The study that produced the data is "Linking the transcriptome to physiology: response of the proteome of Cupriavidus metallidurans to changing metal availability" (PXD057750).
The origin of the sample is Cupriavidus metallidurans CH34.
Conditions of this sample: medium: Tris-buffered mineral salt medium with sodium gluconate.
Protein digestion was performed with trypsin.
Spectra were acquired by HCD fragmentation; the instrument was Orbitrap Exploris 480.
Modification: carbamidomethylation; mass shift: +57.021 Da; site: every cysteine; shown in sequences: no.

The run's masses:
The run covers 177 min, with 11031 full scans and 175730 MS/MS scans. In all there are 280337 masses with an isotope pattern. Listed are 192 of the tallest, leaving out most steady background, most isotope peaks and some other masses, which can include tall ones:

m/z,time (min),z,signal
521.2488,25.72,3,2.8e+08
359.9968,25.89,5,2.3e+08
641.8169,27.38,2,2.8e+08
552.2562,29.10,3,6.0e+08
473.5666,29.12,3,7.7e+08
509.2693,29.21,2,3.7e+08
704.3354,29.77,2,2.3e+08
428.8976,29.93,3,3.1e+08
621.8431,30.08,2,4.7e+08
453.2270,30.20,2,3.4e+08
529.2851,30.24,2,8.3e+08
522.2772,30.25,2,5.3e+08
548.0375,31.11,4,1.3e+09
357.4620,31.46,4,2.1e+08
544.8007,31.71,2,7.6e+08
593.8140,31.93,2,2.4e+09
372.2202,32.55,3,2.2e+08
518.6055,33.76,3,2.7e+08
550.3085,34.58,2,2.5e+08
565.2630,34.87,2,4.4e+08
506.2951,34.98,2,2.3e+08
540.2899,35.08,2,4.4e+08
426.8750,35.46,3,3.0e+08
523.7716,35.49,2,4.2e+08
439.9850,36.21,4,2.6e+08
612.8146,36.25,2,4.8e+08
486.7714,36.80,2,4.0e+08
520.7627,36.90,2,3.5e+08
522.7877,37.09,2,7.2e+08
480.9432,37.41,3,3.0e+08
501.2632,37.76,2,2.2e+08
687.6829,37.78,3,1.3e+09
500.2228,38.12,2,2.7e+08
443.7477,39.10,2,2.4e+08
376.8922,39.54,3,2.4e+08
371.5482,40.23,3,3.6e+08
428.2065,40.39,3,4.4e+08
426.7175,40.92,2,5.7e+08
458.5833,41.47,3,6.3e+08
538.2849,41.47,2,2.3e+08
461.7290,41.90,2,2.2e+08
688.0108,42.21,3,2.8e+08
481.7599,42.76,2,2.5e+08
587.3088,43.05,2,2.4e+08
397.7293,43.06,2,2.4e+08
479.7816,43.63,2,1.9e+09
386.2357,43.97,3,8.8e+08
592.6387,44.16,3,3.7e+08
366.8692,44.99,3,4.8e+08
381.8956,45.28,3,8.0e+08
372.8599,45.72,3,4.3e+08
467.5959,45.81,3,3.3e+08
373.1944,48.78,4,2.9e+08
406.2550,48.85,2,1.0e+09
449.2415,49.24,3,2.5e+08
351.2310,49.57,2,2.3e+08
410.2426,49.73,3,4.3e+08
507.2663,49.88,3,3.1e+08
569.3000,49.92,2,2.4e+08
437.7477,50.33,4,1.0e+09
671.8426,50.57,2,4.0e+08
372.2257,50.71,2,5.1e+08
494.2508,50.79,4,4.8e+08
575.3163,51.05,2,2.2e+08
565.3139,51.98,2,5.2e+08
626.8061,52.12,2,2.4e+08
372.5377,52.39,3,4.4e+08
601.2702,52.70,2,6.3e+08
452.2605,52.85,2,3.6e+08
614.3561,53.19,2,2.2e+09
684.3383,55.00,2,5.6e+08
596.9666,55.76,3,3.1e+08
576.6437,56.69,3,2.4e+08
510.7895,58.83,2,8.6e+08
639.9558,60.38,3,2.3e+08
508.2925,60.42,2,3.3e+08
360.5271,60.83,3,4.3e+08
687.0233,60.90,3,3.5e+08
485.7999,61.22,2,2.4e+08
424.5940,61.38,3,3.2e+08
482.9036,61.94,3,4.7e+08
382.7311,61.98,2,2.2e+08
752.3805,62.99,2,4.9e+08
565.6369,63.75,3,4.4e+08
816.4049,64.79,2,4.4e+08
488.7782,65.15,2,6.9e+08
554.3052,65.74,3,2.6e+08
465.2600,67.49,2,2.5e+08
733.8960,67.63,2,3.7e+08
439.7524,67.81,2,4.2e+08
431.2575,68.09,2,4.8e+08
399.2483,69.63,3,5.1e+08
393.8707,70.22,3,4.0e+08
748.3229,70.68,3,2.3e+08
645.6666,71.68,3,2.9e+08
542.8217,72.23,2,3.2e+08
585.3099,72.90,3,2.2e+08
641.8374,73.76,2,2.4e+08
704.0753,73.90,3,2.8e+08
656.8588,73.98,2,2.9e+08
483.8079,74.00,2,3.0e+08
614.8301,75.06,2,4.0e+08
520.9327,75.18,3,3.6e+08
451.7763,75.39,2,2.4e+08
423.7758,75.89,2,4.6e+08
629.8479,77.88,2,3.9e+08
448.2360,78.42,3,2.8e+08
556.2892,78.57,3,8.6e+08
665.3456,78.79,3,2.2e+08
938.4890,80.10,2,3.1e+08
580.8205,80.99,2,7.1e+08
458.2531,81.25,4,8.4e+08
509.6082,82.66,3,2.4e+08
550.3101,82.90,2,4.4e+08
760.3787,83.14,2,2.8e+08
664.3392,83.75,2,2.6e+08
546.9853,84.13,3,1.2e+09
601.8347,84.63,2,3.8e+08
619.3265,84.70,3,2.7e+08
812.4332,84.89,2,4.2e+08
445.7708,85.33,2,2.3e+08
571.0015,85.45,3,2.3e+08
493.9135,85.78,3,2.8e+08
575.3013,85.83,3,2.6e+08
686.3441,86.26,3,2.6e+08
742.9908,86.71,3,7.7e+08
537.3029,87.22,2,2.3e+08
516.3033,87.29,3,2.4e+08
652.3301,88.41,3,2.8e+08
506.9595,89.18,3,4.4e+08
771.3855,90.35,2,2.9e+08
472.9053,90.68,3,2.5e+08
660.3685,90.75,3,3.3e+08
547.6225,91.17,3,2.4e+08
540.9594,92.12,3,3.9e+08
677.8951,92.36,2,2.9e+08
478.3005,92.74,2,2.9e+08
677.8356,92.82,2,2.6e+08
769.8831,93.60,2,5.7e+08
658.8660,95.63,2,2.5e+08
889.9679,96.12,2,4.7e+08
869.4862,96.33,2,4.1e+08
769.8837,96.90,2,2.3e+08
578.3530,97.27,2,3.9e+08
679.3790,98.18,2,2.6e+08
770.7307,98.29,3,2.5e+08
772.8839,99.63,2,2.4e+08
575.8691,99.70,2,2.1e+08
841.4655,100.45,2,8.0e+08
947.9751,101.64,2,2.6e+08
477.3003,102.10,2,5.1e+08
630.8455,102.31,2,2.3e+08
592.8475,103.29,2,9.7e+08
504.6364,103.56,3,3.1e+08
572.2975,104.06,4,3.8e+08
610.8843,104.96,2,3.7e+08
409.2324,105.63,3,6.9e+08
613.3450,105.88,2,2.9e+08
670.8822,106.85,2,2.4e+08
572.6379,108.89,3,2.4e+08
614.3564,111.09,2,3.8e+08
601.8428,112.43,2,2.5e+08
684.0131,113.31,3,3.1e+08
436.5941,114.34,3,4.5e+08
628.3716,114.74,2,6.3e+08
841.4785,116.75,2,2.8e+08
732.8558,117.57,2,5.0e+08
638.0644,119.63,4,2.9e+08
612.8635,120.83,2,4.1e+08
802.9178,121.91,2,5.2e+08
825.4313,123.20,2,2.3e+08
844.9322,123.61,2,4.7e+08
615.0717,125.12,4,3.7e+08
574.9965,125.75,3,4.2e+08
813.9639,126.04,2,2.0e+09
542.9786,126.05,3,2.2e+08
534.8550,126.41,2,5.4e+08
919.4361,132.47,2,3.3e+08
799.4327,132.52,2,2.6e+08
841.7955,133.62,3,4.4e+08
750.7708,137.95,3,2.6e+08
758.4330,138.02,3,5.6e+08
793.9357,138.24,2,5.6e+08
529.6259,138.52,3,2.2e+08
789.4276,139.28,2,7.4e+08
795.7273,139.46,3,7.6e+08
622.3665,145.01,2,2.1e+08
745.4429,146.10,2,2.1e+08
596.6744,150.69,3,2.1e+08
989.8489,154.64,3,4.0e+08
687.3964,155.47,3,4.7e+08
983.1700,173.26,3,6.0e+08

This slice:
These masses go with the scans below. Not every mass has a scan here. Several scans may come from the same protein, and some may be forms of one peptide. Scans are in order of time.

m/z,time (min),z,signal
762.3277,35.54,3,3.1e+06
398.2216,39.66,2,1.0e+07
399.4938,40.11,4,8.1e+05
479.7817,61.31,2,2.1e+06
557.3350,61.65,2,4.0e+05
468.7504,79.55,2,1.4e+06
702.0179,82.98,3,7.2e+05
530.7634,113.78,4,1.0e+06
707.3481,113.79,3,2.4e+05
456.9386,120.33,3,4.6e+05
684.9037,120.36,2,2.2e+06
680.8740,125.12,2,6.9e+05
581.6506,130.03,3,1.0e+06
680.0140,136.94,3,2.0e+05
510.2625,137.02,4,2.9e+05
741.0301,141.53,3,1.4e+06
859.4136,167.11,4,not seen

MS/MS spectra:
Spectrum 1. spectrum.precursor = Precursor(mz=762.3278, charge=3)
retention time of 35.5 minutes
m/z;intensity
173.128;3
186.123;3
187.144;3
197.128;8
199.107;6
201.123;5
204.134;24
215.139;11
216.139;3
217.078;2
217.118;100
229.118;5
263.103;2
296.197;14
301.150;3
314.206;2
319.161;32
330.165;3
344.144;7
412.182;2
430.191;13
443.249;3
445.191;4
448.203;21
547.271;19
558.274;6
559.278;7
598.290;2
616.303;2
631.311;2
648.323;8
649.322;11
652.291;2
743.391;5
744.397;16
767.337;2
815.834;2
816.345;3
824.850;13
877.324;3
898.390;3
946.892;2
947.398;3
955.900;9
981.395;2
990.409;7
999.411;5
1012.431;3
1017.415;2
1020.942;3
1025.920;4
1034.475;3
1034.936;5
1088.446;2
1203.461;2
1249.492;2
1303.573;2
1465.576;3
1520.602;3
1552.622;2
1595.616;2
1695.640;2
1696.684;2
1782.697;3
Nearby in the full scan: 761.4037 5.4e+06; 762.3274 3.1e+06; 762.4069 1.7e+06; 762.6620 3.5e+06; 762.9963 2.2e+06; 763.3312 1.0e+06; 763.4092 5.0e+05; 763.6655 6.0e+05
Assignments:
- 217.118: y2
- 824.850: b15^2
- 955.900: b17^2
- 990.409: b18-H2O^2
- 199.107: b2-NH3
- 1034.936: b19^2
- 999.411: b18^2
- 1025.920: b19-H2O^2
- 1034.475: b9
- 898.390: b16^2
- 816.345: b15-NH3^2
- 947.398: b17-H2O^2 M+1
- 652.291: b12^2
- 946.892: b17-H2O^2
- 767.337: b14^2
- 1303.573: b12
Top candidate: KSTESESERPGDTEDFDSAPT
Confidence: 90%
From: Transposase or inactive derivative (Rmet_3264, Q1LI90)

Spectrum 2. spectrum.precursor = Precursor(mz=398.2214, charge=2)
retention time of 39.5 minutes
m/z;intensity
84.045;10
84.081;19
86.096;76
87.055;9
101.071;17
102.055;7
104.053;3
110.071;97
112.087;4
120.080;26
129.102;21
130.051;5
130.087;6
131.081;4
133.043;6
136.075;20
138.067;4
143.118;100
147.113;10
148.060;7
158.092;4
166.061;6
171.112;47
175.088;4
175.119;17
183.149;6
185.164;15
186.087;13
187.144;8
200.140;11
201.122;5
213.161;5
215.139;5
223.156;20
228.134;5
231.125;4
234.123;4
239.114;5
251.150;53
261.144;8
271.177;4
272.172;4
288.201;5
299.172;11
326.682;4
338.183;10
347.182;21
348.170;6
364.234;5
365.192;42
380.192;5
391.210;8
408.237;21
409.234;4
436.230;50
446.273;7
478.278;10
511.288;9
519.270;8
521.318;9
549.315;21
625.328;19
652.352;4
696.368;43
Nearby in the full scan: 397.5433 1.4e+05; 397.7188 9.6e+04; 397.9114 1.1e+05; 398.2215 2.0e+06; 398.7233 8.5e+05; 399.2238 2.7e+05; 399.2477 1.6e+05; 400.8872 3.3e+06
Assignments:
- 143.118: a2
- 110.071: imm(H)
- 86.096: imm(L/I)
- 251.150: internal IH
- 436.230: internal ANIH
- 171.112: b2
- 696.368: y6
- 365.192: internal NIH
- 223.156: internal IH-CO
- 625.328: y5
- 186.087: internal AN
- 200.140: internal NI-CO
- 299.172: internal ANI
- 84.045: imm(E-H2O)
- 478.278: internal NIHL
- 511.288: y4
- 87.055: imm(N)
- 261.144: y2
- 148.060: y1
- 102.055: imm(E)
- 130.051: y1-H2O
- 364.234: internal IHL
- 228.134: internal NI
- 380.192: y3-H2O
- 158.092: internal AN-CO
Top candidate: VANIHLE
Confidence: 70%
Close rivals: another sequence or form, 30%
From: Extra-cytoplasmic Solute Receptor (bug, Q1LMV8), if the peptide is right

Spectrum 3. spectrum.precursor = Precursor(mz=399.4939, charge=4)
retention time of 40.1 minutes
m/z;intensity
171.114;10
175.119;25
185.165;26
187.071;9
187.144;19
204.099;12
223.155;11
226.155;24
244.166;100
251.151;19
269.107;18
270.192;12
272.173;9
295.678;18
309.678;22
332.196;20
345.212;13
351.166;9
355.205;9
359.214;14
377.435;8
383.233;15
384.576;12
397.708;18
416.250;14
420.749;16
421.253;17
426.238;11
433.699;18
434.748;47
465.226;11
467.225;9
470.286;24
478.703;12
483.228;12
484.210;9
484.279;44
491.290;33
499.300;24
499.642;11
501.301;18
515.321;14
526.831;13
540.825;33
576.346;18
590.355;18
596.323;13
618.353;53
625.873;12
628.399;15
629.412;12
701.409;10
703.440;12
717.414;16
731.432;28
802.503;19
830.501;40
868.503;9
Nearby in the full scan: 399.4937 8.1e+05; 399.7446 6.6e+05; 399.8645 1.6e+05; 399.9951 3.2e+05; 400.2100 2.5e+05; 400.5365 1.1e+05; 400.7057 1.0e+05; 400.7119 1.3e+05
Assignments:
- 244.166: y2
- 484.279: b8^2
- 830.501: b7
- 540.825: b9^2
- 185.165: a2
- 499.300: y13^3
- 226.155: y2-H2O
- 802.503: a7
- 590.355: b10^2
- 421.253: internal HLVA
- 717.414: b6
- 383.233: y7^2
- 628.399: y6
- 359.214: b6^2
- 515.321: y5
- 416.250: y4
- 345.212: y3
- 625.873: b11^2
Top candidate: VLRPNHIHLVATPK
Confidence: 99%
From: Transposase or inactive derivative (Rmet_3264, Q1LI90)

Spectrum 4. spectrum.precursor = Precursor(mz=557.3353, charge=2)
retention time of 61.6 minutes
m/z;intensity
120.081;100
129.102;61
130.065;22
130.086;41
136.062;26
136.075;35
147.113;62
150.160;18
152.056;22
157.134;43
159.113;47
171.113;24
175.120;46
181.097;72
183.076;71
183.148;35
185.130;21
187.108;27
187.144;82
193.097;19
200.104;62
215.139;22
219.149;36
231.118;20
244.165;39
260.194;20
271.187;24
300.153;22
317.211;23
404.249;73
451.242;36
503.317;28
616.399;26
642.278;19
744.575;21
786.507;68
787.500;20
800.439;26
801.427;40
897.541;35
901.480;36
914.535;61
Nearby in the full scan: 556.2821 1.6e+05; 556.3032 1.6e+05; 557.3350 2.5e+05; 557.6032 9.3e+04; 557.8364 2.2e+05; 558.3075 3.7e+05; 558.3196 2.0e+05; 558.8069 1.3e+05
Assignments:
- 404.249: y4
- 183.076: b2-NH3
- 786.507: y8
- 200.104: b2
- 147.113: y1
- 129.102: y1-H2O
- 130.086: y1-NH3
- 897.541: y9-NH3
- 503.317: y5
- 616.399: y6
- 260.194: y2
Top candidate: AQQGLLVSGIK
Confidence: 99%
From: DNA 3'-5' helicase (addA, Q1LLG6)

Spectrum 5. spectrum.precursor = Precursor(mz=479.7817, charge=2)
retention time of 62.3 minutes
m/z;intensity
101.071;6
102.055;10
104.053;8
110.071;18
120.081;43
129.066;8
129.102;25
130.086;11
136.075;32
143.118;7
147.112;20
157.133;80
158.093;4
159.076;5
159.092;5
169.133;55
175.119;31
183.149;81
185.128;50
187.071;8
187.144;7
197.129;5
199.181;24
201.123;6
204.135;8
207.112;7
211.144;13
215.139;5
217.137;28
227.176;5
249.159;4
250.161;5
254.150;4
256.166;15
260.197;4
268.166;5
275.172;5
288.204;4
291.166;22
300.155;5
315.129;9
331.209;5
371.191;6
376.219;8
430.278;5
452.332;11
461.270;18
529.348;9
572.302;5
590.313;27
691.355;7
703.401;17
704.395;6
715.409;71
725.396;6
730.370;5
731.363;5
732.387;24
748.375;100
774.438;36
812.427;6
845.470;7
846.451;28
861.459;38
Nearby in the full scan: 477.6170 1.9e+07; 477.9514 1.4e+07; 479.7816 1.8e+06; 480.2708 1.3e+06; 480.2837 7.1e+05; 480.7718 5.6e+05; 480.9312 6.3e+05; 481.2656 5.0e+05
Assignments:
- 157.133: a2
- 185.128: b2
- 774.438: y8
- 590.313: y6
- 129.102: y1-H2O
- 291.166: y3
- 147.112: y1
- 461.270: y5
- 703.401: y7
- 256.166: b3
- 130.086: y1-NH3
- 102.055: imm(E)
- 204.135: y2
- 371.191: internal ALEG
- 300.155: internal LEG
- 572.302: y6-H2O
Top candidate: ALALEGLSGK
Confidence: 98%
From: Transposase or inactive derivative (Rmet_3264, Q1LI90)

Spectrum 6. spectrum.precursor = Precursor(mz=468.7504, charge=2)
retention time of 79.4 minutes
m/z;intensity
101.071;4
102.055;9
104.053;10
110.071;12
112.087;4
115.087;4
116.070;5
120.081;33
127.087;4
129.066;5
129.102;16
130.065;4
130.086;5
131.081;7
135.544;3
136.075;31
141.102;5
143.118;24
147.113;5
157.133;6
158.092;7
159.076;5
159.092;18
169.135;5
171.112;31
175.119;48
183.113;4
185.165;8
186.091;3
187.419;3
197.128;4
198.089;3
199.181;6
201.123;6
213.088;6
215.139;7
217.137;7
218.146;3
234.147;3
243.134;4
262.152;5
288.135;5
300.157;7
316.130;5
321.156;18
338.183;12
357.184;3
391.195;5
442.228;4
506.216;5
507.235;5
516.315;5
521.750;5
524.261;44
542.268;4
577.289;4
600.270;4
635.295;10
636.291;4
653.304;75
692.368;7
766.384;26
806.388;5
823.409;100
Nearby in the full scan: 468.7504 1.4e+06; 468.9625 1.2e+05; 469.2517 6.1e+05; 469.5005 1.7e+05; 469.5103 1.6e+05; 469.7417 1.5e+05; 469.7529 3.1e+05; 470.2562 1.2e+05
Assignments:
- 823.409: y6
- 653.304: y4
- 175.119: y1
- 524.261: y3
- 171.112: b2
- 136.075: imm(Y)
- 766.384: y5
- 143.118: a2
- 159.092: imm(W)
- 321.156: y2-NH3
- 338.183: y2
- 635.295: y4-H2O
- 102.055: imm(E)
- 300.157: internal GIE
- 215.139: internal IE-CO
- 158.092: y1-NH3
- 806.388: y6-NH3
- 288.135: internal EW-CO
- 316.130: internal EW
- 507.235: y3-NH3
- 243.134: internal IE
- 112.087: imm(R-NH3)
Top candidate: LGIEWYR
Confidence: 99%
From: Zinc-dependent peptidase (Rmet_2136, Q1LLG1)

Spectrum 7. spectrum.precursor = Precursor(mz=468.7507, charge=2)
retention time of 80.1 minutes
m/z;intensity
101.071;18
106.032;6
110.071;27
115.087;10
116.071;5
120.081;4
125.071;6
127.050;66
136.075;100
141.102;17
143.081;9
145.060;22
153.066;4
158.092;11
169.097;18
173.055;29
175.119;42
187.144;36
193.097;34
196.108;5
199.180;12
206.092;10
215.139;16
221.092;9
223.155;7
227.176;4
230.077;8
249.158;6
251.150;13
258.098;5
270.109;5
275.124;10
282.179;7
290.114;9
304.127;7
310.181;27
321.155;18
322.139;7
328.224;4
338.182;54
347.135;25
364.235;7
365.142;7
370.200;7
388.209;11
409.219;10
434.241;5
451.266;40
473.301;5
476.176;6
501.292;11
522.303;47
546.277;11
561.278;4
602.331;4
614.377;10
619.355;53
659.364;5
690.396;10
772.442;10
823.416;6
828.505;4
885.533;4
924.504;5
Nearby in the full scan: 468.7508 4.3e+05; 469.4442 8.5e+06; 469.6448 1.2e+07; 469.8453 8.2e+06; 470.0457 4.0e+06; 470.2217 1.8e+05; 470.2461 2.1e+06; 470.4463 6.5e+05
The same precursor as scan 6. Shared peaks include scan 6's y1, y2 and y6.
Assignments:
- 136.075: imm(Y)
- 338.182: y2
- 175.119: y1
- 321.155: y2-NH3
- 158.092: y1-NH3
- 823.416: y6
Top candidate: LGIEWYR
Confidence: 85%
Close rivals: another sequence or form, 15%
From: Zinc-dependent peptidase (Rmet_2136, Q1LLG1)

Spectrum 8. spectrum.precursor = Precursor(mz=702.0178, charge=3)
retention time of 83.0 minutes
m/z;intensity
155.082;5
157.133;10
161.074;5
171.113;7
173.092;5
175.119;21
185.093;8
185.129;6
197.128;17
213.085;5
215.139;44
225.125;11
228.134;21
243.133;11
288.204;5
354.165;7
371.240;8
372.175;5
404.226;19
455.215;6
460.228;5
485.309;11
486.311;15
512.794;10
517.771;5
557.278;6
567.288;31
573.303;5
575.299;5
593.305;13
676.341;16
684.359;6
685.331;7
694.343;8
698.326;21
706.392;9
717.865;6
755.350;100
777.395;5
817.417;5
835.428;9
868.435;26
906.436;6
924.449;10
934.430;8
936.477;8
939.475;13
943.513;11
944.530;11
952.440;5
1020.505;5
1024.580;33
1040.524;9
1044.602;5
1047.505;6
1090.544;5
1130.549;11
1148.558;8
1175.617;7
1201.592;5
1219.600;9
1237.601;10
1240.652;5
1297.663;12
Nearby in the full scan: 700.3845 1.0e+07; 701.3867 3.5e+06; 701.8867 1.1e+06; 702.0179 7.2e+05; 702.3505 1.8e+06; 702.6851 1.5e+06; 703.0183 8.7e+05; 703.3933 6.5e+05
Assignments:
- 868.435: b9-H2O
- 404.226: y3-H2O
- 593.305: y5
- 157.133: a2
- 835.428: y7
- 706.392: y6
- 936.477: y8
- 185.129: b2
- 817.417: y7-H2O
- 460.228: b5
- 1090.544: y10
- 573.303: b6
- 1201.592: y12-NH3
Top candidate: LAAM[+15.9949]GIEPSGAGPTELGNFQK
Confidence: 90%
From: Extra-cytoplasmic Solute Receptor (bug, Q1LMV8)

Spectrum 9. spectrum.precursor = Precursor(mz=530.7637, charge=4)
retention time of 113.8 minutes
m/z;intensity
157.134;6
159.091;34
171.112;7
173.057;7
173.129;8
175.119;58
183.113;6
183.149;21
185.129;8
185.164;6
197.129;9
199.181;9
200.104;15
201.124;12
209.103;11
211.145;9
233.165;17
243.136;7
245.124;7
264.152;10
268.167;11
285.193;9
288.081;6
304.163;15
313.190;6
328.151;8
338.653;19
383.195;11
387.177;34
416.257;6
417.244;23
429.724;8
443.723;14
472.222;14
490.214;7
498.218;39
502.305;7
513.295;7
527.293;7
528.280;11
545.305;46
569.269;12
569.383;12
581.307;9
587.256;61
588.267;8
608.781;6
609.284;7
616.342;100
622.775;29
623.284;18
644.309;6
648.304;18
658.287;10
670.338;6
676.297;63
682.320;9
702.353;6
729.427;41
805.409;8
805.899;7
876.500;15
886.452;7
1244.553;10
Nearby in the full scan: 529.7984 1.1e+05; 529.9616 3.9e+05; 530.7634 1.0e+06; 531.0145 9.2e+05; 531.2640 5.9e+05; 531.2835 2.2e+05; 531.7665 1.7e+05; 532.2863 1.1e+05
Assignments:
- 616.342: y5
- 676.297: b6
- 587.256: b11^2
- 175.119: y1
- 545.305: y4
- 729.427: y6
- 498.218: internal PLGDD
- 159.091: imm(W)
- 387.177: b7^2
- 622.775: b12^2
- 417.244: y3
- 183.149: internal PL-CO
- 338.653: b6^2
- 648.304: a6
- 304.163: y2
- 876.500: y7
- 200.104: internal AQ
- 443.723: b8^2
- 472.222: b9^2
- 383.195: internal PLGD
- 528.280: y4-NH3
- 209.103: b2
- 268.167: internal PLG
- 264.152: y4-H2O^2
- 658.287: b6-H2O
- 1244.553: b12
- 211.145: internal PL
- 328.151: b3-H2O
- 185.129: internal LA
- 609.284: y11-NH3^2
- 243.136: internal LE
- 173.057: internal GD
- 527.293: y4-H2O
- 171.112: internal LG
- 490.214: b5
- 313.190: internal LAQ
- 288.081: internal GDD
- 157.134: internal LA-CO
Top candidate: HAHSGWPLGDDAFLAQLER
Confidence: 99%
From: Transposase or inactive derivative (Rmet_3264, Q1LI90)

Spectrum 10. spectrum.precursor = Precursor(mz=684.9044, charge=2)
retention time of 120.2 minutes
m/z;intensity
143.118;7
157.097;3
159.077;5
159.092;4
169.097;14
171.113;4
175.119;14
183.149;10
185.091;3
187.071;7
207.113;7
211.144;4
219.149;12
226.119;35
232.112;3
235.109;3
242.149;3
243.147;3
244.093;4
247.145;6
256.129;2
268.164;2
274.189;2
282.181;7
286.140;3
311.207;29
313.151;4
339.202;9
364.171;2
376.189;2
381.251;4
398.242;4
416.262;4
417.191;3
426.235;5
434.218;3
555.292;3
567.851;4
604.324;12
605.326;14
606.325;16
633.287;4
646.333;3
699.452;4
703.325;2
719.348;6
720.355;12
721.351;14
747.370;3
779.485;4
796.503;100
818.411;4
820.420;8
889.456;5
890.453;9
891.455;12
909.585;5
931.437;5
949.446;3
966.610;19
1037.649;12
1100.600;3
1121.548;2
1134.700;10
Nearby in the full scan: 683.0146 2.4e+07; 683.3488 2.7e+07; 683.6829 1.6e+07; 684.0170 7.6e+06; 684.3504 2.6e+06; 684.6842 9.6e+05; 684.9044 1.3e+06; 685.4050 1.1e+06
Assignments:
- 796.503: y7
- 226.119: internal PAG
- 966.610: y9
- 175.119: y1
- 1037.649: y10
- 1134.700: y11
- 339.202: internal PAGL
- 207.113: a2
- 282.181: internal LPA
- 909.585: y8
- 381.251: internal PALV
- 313.151: internal SPAG
- 699.452: y6
- 779.485: y7-NH3
- 567.851: y11^2
- 416.262: y3
- 555.292: b6-H2O
- 235.109: b2
- 242.149: internal AGL
- 268.164: internal GLP
- 256.129: internal SPA
Top candidate: FSPAGLPALVLQR
Confidence: 99%
From: Transposase or inactive derivative (Rmet_3264, Q1LI90)

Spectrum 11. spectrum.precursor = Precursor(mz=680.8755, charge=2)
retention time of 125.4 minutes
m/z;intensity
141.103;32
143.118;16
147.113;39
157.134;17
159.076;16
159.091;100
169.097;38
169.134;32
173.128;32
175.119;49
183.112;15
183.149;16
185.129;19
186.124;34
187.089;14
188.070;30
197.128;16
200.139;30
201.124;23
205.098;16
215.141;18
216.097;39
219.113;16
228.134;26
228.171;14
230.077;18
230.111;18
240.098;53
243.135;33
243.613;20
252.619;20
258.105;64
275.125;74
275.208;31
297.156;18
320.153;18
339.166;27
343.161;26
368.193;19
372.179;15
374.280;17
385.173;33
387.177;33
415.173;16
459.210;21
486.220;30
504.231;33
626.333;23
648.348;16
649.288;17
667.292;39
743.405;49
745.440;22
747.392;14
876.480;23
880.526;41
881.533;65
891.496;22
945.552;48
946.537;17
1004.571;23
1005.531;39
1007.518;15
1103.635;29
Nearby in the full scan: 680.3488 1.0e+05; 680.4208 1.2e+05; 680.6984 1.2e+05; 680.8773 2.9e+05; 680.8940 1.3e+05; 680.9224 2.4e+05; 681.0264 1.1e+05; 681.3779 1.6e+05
Assignments:
- 258.105: b2
- 240.098: b2-H2O
- 147.113: y1
- 1103.635: y10
- 339.166: b3-H2O
- 1004.571: y9
- 891.496: y8
- 230.111: a2
Top candidate: EQVLANLDAFLK
Confidence: 90%
From: DNA 3'-5' helicase (addA, Q1LLG6)

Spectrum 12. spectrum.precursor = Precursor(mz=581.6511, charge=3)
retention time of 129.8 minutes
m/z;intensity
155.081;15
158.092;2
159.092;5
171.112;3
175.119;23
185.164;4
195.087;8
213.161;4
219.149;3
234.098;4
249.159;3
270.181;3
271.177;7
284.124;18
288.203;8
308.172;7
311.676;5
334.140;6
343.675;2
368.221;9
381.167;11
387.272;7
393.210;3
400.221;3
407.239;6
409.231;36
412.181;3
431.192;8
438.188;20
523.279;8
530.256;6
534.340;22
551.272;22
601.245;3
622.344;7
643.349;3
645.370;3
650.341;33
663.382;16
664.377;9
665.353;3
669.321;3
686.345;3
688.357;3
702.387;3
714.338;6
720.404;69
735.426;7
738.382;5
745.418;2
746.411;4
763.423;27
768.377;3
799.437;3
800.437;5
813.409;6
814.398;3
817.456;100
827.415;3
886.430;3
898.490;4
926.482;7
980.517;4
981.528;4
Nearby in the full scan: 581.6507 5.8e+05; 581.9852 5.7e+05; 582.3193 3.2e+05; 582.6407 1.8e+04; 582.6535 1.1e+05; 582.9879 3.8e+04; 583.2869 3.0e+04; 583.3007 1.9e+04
Assignments:
- 817.456: y7
- 720.404: y6
- 409.231: y7^2
- 650.341: b6
- 763.423: b7
- 175.119: y1
- 551.272: b5
- 534.340: y4
- 438.188: b4
- 284.124: internal PGE
- 663.382: y5
- 155.081: internal PG
- 381.167: b3
- 523.279: a5
- 288.203: y2
- 431.192: internal PGEF
- 195.087: internal HG
- 735.426: a7
- 926.482: b8
- 387.272: y3
- 308.172: internal HGI
- 622.344: a6
- 271.177: y2-NH3
- 334.140: internal GEF
- 407.239: internal HGIV
- 800.437: y7-NH3
- 159.092: imm(W)
- 981.528: y8 M+1
- 898.490: a8
- 213.161: internal IV
- 980.517: y8
- 185.164: internal IV-CO
- 645.370: y5-H2O
- 702.387: y6-H2O
- 270.181: internal GIV
- 171.112: internal GI
- 158.092: y1-NH3
- 745.418: b7-H2O
Top candidate: GWHGIVLYPGEFVIR
Confidence: 99%
From: Zinc-dependent peptidase (Rmet_2136, Q1LLG1)

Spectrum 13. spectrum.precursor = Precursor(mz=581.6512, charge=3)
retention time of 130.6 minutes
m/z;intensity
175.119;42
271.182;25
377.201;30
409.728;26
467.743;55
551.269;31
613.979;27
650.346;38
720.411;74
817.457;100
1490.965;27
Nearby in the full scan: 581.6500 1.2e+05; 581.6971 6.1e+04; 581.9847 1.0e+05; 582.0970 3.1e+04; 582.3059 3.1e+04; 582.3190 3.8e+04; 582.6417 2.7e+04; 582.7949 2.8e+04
Same precursor as scan 12. The peaks in common include that scan's b5, b6, y1, y6 and y7.
Assignments:
- 817.457: y7
- 720.411: y6
- 175.119: y1
- 650.346: b6
- 551.269: b5
Top candidate: GWHGIVLYPGEFVIR
Confidence: 90%
From: Zinc-dependent peptidase (Rmet_2136, Q1LLG1)

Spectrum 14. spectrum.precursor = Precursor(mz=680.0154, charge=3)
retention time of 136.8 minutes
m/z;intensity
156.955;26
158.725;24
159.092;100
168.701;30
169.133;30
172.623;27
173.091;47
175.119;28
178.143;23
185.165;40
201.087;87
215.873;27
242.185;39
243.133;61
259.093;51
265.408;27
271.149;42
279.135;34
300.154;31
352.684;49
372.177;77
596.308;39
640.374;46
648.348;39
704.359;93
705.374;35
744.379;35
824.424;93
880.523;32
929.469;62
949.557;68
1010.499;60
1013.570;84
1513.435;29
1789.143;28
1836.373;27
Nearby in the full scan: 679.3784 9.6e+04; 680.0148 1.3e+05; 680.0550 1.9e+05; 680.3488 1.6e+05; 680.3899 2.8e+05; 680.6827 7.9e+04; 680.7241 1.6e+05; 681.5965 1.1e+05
Assignments:
- 159.092: imm(W)
- 824.424: b7
- 929.469: y8
- 1010.499: b8
- 271.149: b2
- 596.308: b5
- 744.379: y6
- 175.119: y1
Top candidate: NRPEVLDWVNAVFDHAR
Confidence: 90%
From: DNA 3'-5' helicase (addA, Q1LLG6)

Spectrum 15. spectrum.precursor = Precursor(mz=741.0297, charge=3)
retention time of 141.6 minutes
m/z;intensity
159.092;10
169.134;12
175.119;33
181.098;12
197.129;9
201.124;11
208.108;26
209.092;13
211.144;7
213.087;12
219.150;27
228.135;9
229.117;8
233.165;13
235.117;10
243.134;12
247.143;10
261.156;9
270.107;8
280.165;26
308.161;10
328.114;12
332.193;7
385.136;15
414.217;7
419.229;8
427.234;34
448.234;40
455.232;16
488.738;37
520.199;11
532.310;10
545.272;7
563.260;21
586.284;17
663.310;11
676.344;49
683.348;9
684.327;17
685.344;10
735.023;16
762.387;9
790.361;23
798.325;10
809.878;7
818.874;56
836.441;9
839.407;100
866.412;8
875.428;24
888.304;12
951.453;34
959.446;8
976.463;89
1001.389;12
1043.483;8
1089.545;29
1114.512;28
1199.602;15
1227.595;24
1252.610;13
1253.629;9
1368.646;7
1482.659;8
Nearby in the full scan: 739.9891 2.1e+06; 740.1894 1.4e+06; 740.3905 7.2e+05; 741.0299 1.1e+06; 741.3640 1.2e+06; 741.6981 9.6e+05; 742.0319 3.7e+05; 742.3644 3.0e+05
Assignments:
- 839.407: y6
- 976.463: y7
- 818.874: y13^2
- 676.344: y5
- 448.234: y3
- 488.738: y7^2
- 951.453: b9-H2O
- 175.119: y1
- 1089.545: y8
- 1114.512: b10-H2O
- 219.150: internal VF-CO
- 208.108: b2-H2O
- 875.428: y14^2
- 1227.595: b11-H2O
- 790.361: y12^2
- 563.260: y4
- 684.327: y10^2
- 455.232: b4-NH3
- 735.023: parent-H2O^3
- 385.136: internal GPDD
- 1252.610: y9
- 209.092: b2-NH3
- 169.134: internal PV-CO
- 328.114: internal PDD
- 213.087: internal PD
- 201.124: internal LD-CO
- 247.143: internal VF
- 308.161: b3-NH3
- 836.441: b8-H2O
- 197.129: internal PV
- 270.107: internal GPD
- 1482.659: y11
- 229.117: internal LD
- 866.412: y14-H2O^2
- 959.446: y7-NH3
- 809.878: y13-H2O^2
- 545.272: y8^2
Top candidate: QPVFLGPDDYLHYLDCLR
Confidence: 99%
From: Transposase or inactive derivative (Rmet_3264, Q1LI90)

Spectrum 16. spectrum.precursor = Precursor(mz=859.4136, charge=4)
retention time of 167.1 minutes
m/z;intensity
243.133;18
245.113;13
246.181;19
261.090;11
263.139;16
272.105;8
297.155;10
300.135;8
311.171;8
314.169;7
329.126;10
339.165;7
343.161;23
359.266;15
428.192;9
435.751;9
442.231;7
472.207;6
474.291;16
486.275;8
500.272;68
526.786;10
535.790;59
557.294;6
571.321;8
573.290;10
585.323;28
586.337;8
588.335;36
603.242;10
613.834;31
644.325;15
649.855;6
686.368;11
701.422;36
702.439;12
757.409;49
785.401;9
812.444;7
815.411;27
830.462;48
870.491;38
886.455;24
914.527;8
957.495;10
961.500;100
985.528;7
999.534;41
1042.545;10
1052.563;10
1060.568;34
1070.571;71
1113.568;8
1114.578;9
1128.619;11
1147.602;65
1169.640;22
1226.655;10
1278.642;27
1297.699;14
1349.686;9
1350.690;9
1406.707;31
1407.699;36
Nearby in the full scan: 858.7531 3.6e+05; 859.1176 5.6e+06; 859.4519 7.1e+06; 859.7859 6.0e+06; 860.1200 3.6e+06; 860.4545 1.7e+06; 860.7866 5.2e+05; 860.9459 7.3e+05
Assignments: nothing assigned
Top candidate: none found

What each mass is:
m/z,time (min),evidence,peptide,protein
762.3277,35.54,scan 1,KSTESESERPGDTEDFDSAPT,Transposase or inactive derivative (Q1LI90)
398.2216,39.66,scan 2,VANIHLE (uncertain),"bug, if the peptide is right"
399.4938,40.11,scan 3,VLRPNHIHLVATPK,Transposase or inactive derivative (Q1LI90)
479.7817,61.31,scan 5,ALALEGLSGK,Transposase or inactive derivative (Q1LI90)
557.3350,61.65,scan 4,AQQGLLVSGIK,addA
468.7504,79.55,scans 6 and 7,LGIEWYR,Zinc-dependent peptidase (Q1LLG1)
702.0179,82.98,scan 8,LAAM[+15.9949]GIEPSGAGPTELGNFQK,bug
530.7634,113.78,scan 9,HAHSGWPLGDDAFLAQLER,Transposase or inactive derivative (Q1LI90)
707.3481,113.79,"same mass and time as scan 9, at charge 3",HAHSGWPLGDDAFLAQLER,Transposase or inactive derivative (Q1LI90)
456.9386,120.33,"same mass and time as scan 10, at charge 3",FSPAGLPALVLQR,Transposase or inactive derivative (Q1LI90)
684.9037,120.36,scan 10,FSPAGLPALVLQR,Transposase or inactive derivative (Q1LI90)
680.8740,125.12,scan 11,EQVLANLDAFLK,addA
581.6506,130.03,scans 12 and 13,GWHGIVLYPGEFVIR,Zinc-dependent peptidase (Q1LLG1)
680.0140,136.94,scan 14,NRPEVLDWVNAVFDHAR,addA
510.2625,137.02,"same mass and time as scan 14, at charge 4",NRPEVLDWVNAVFDHAR,addA
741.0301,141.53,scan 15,QPVFLGPDDYLHYLDCLR,Transposase or inactive derivative (Q1LI90)
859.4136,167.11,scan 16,unknown,-

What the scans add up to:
- Scans 1, 3, 5, 9, 10 and 15: 6 peptides of Transposase or inactive derivative (Rmet_3264, Q1LI90). These scans cover residues 7-19, 24-41, 55-68, 176-185, 193-211 and 227-247 of its 247 residues.
- Scans 4, 11 and 14: 3 peptides of DNA 3'-5' helicase (addA, Q1LLG6). These scans cover residues 495-511, 753-764 and 909-919 of its 1187 residues.
- Scans 6, 7, 12 and 13: 2 peptides of Zinc-dependent peptidase (Rmet_2136, Q1LLG1). These scans cover residues 89-110 of its 296 residues.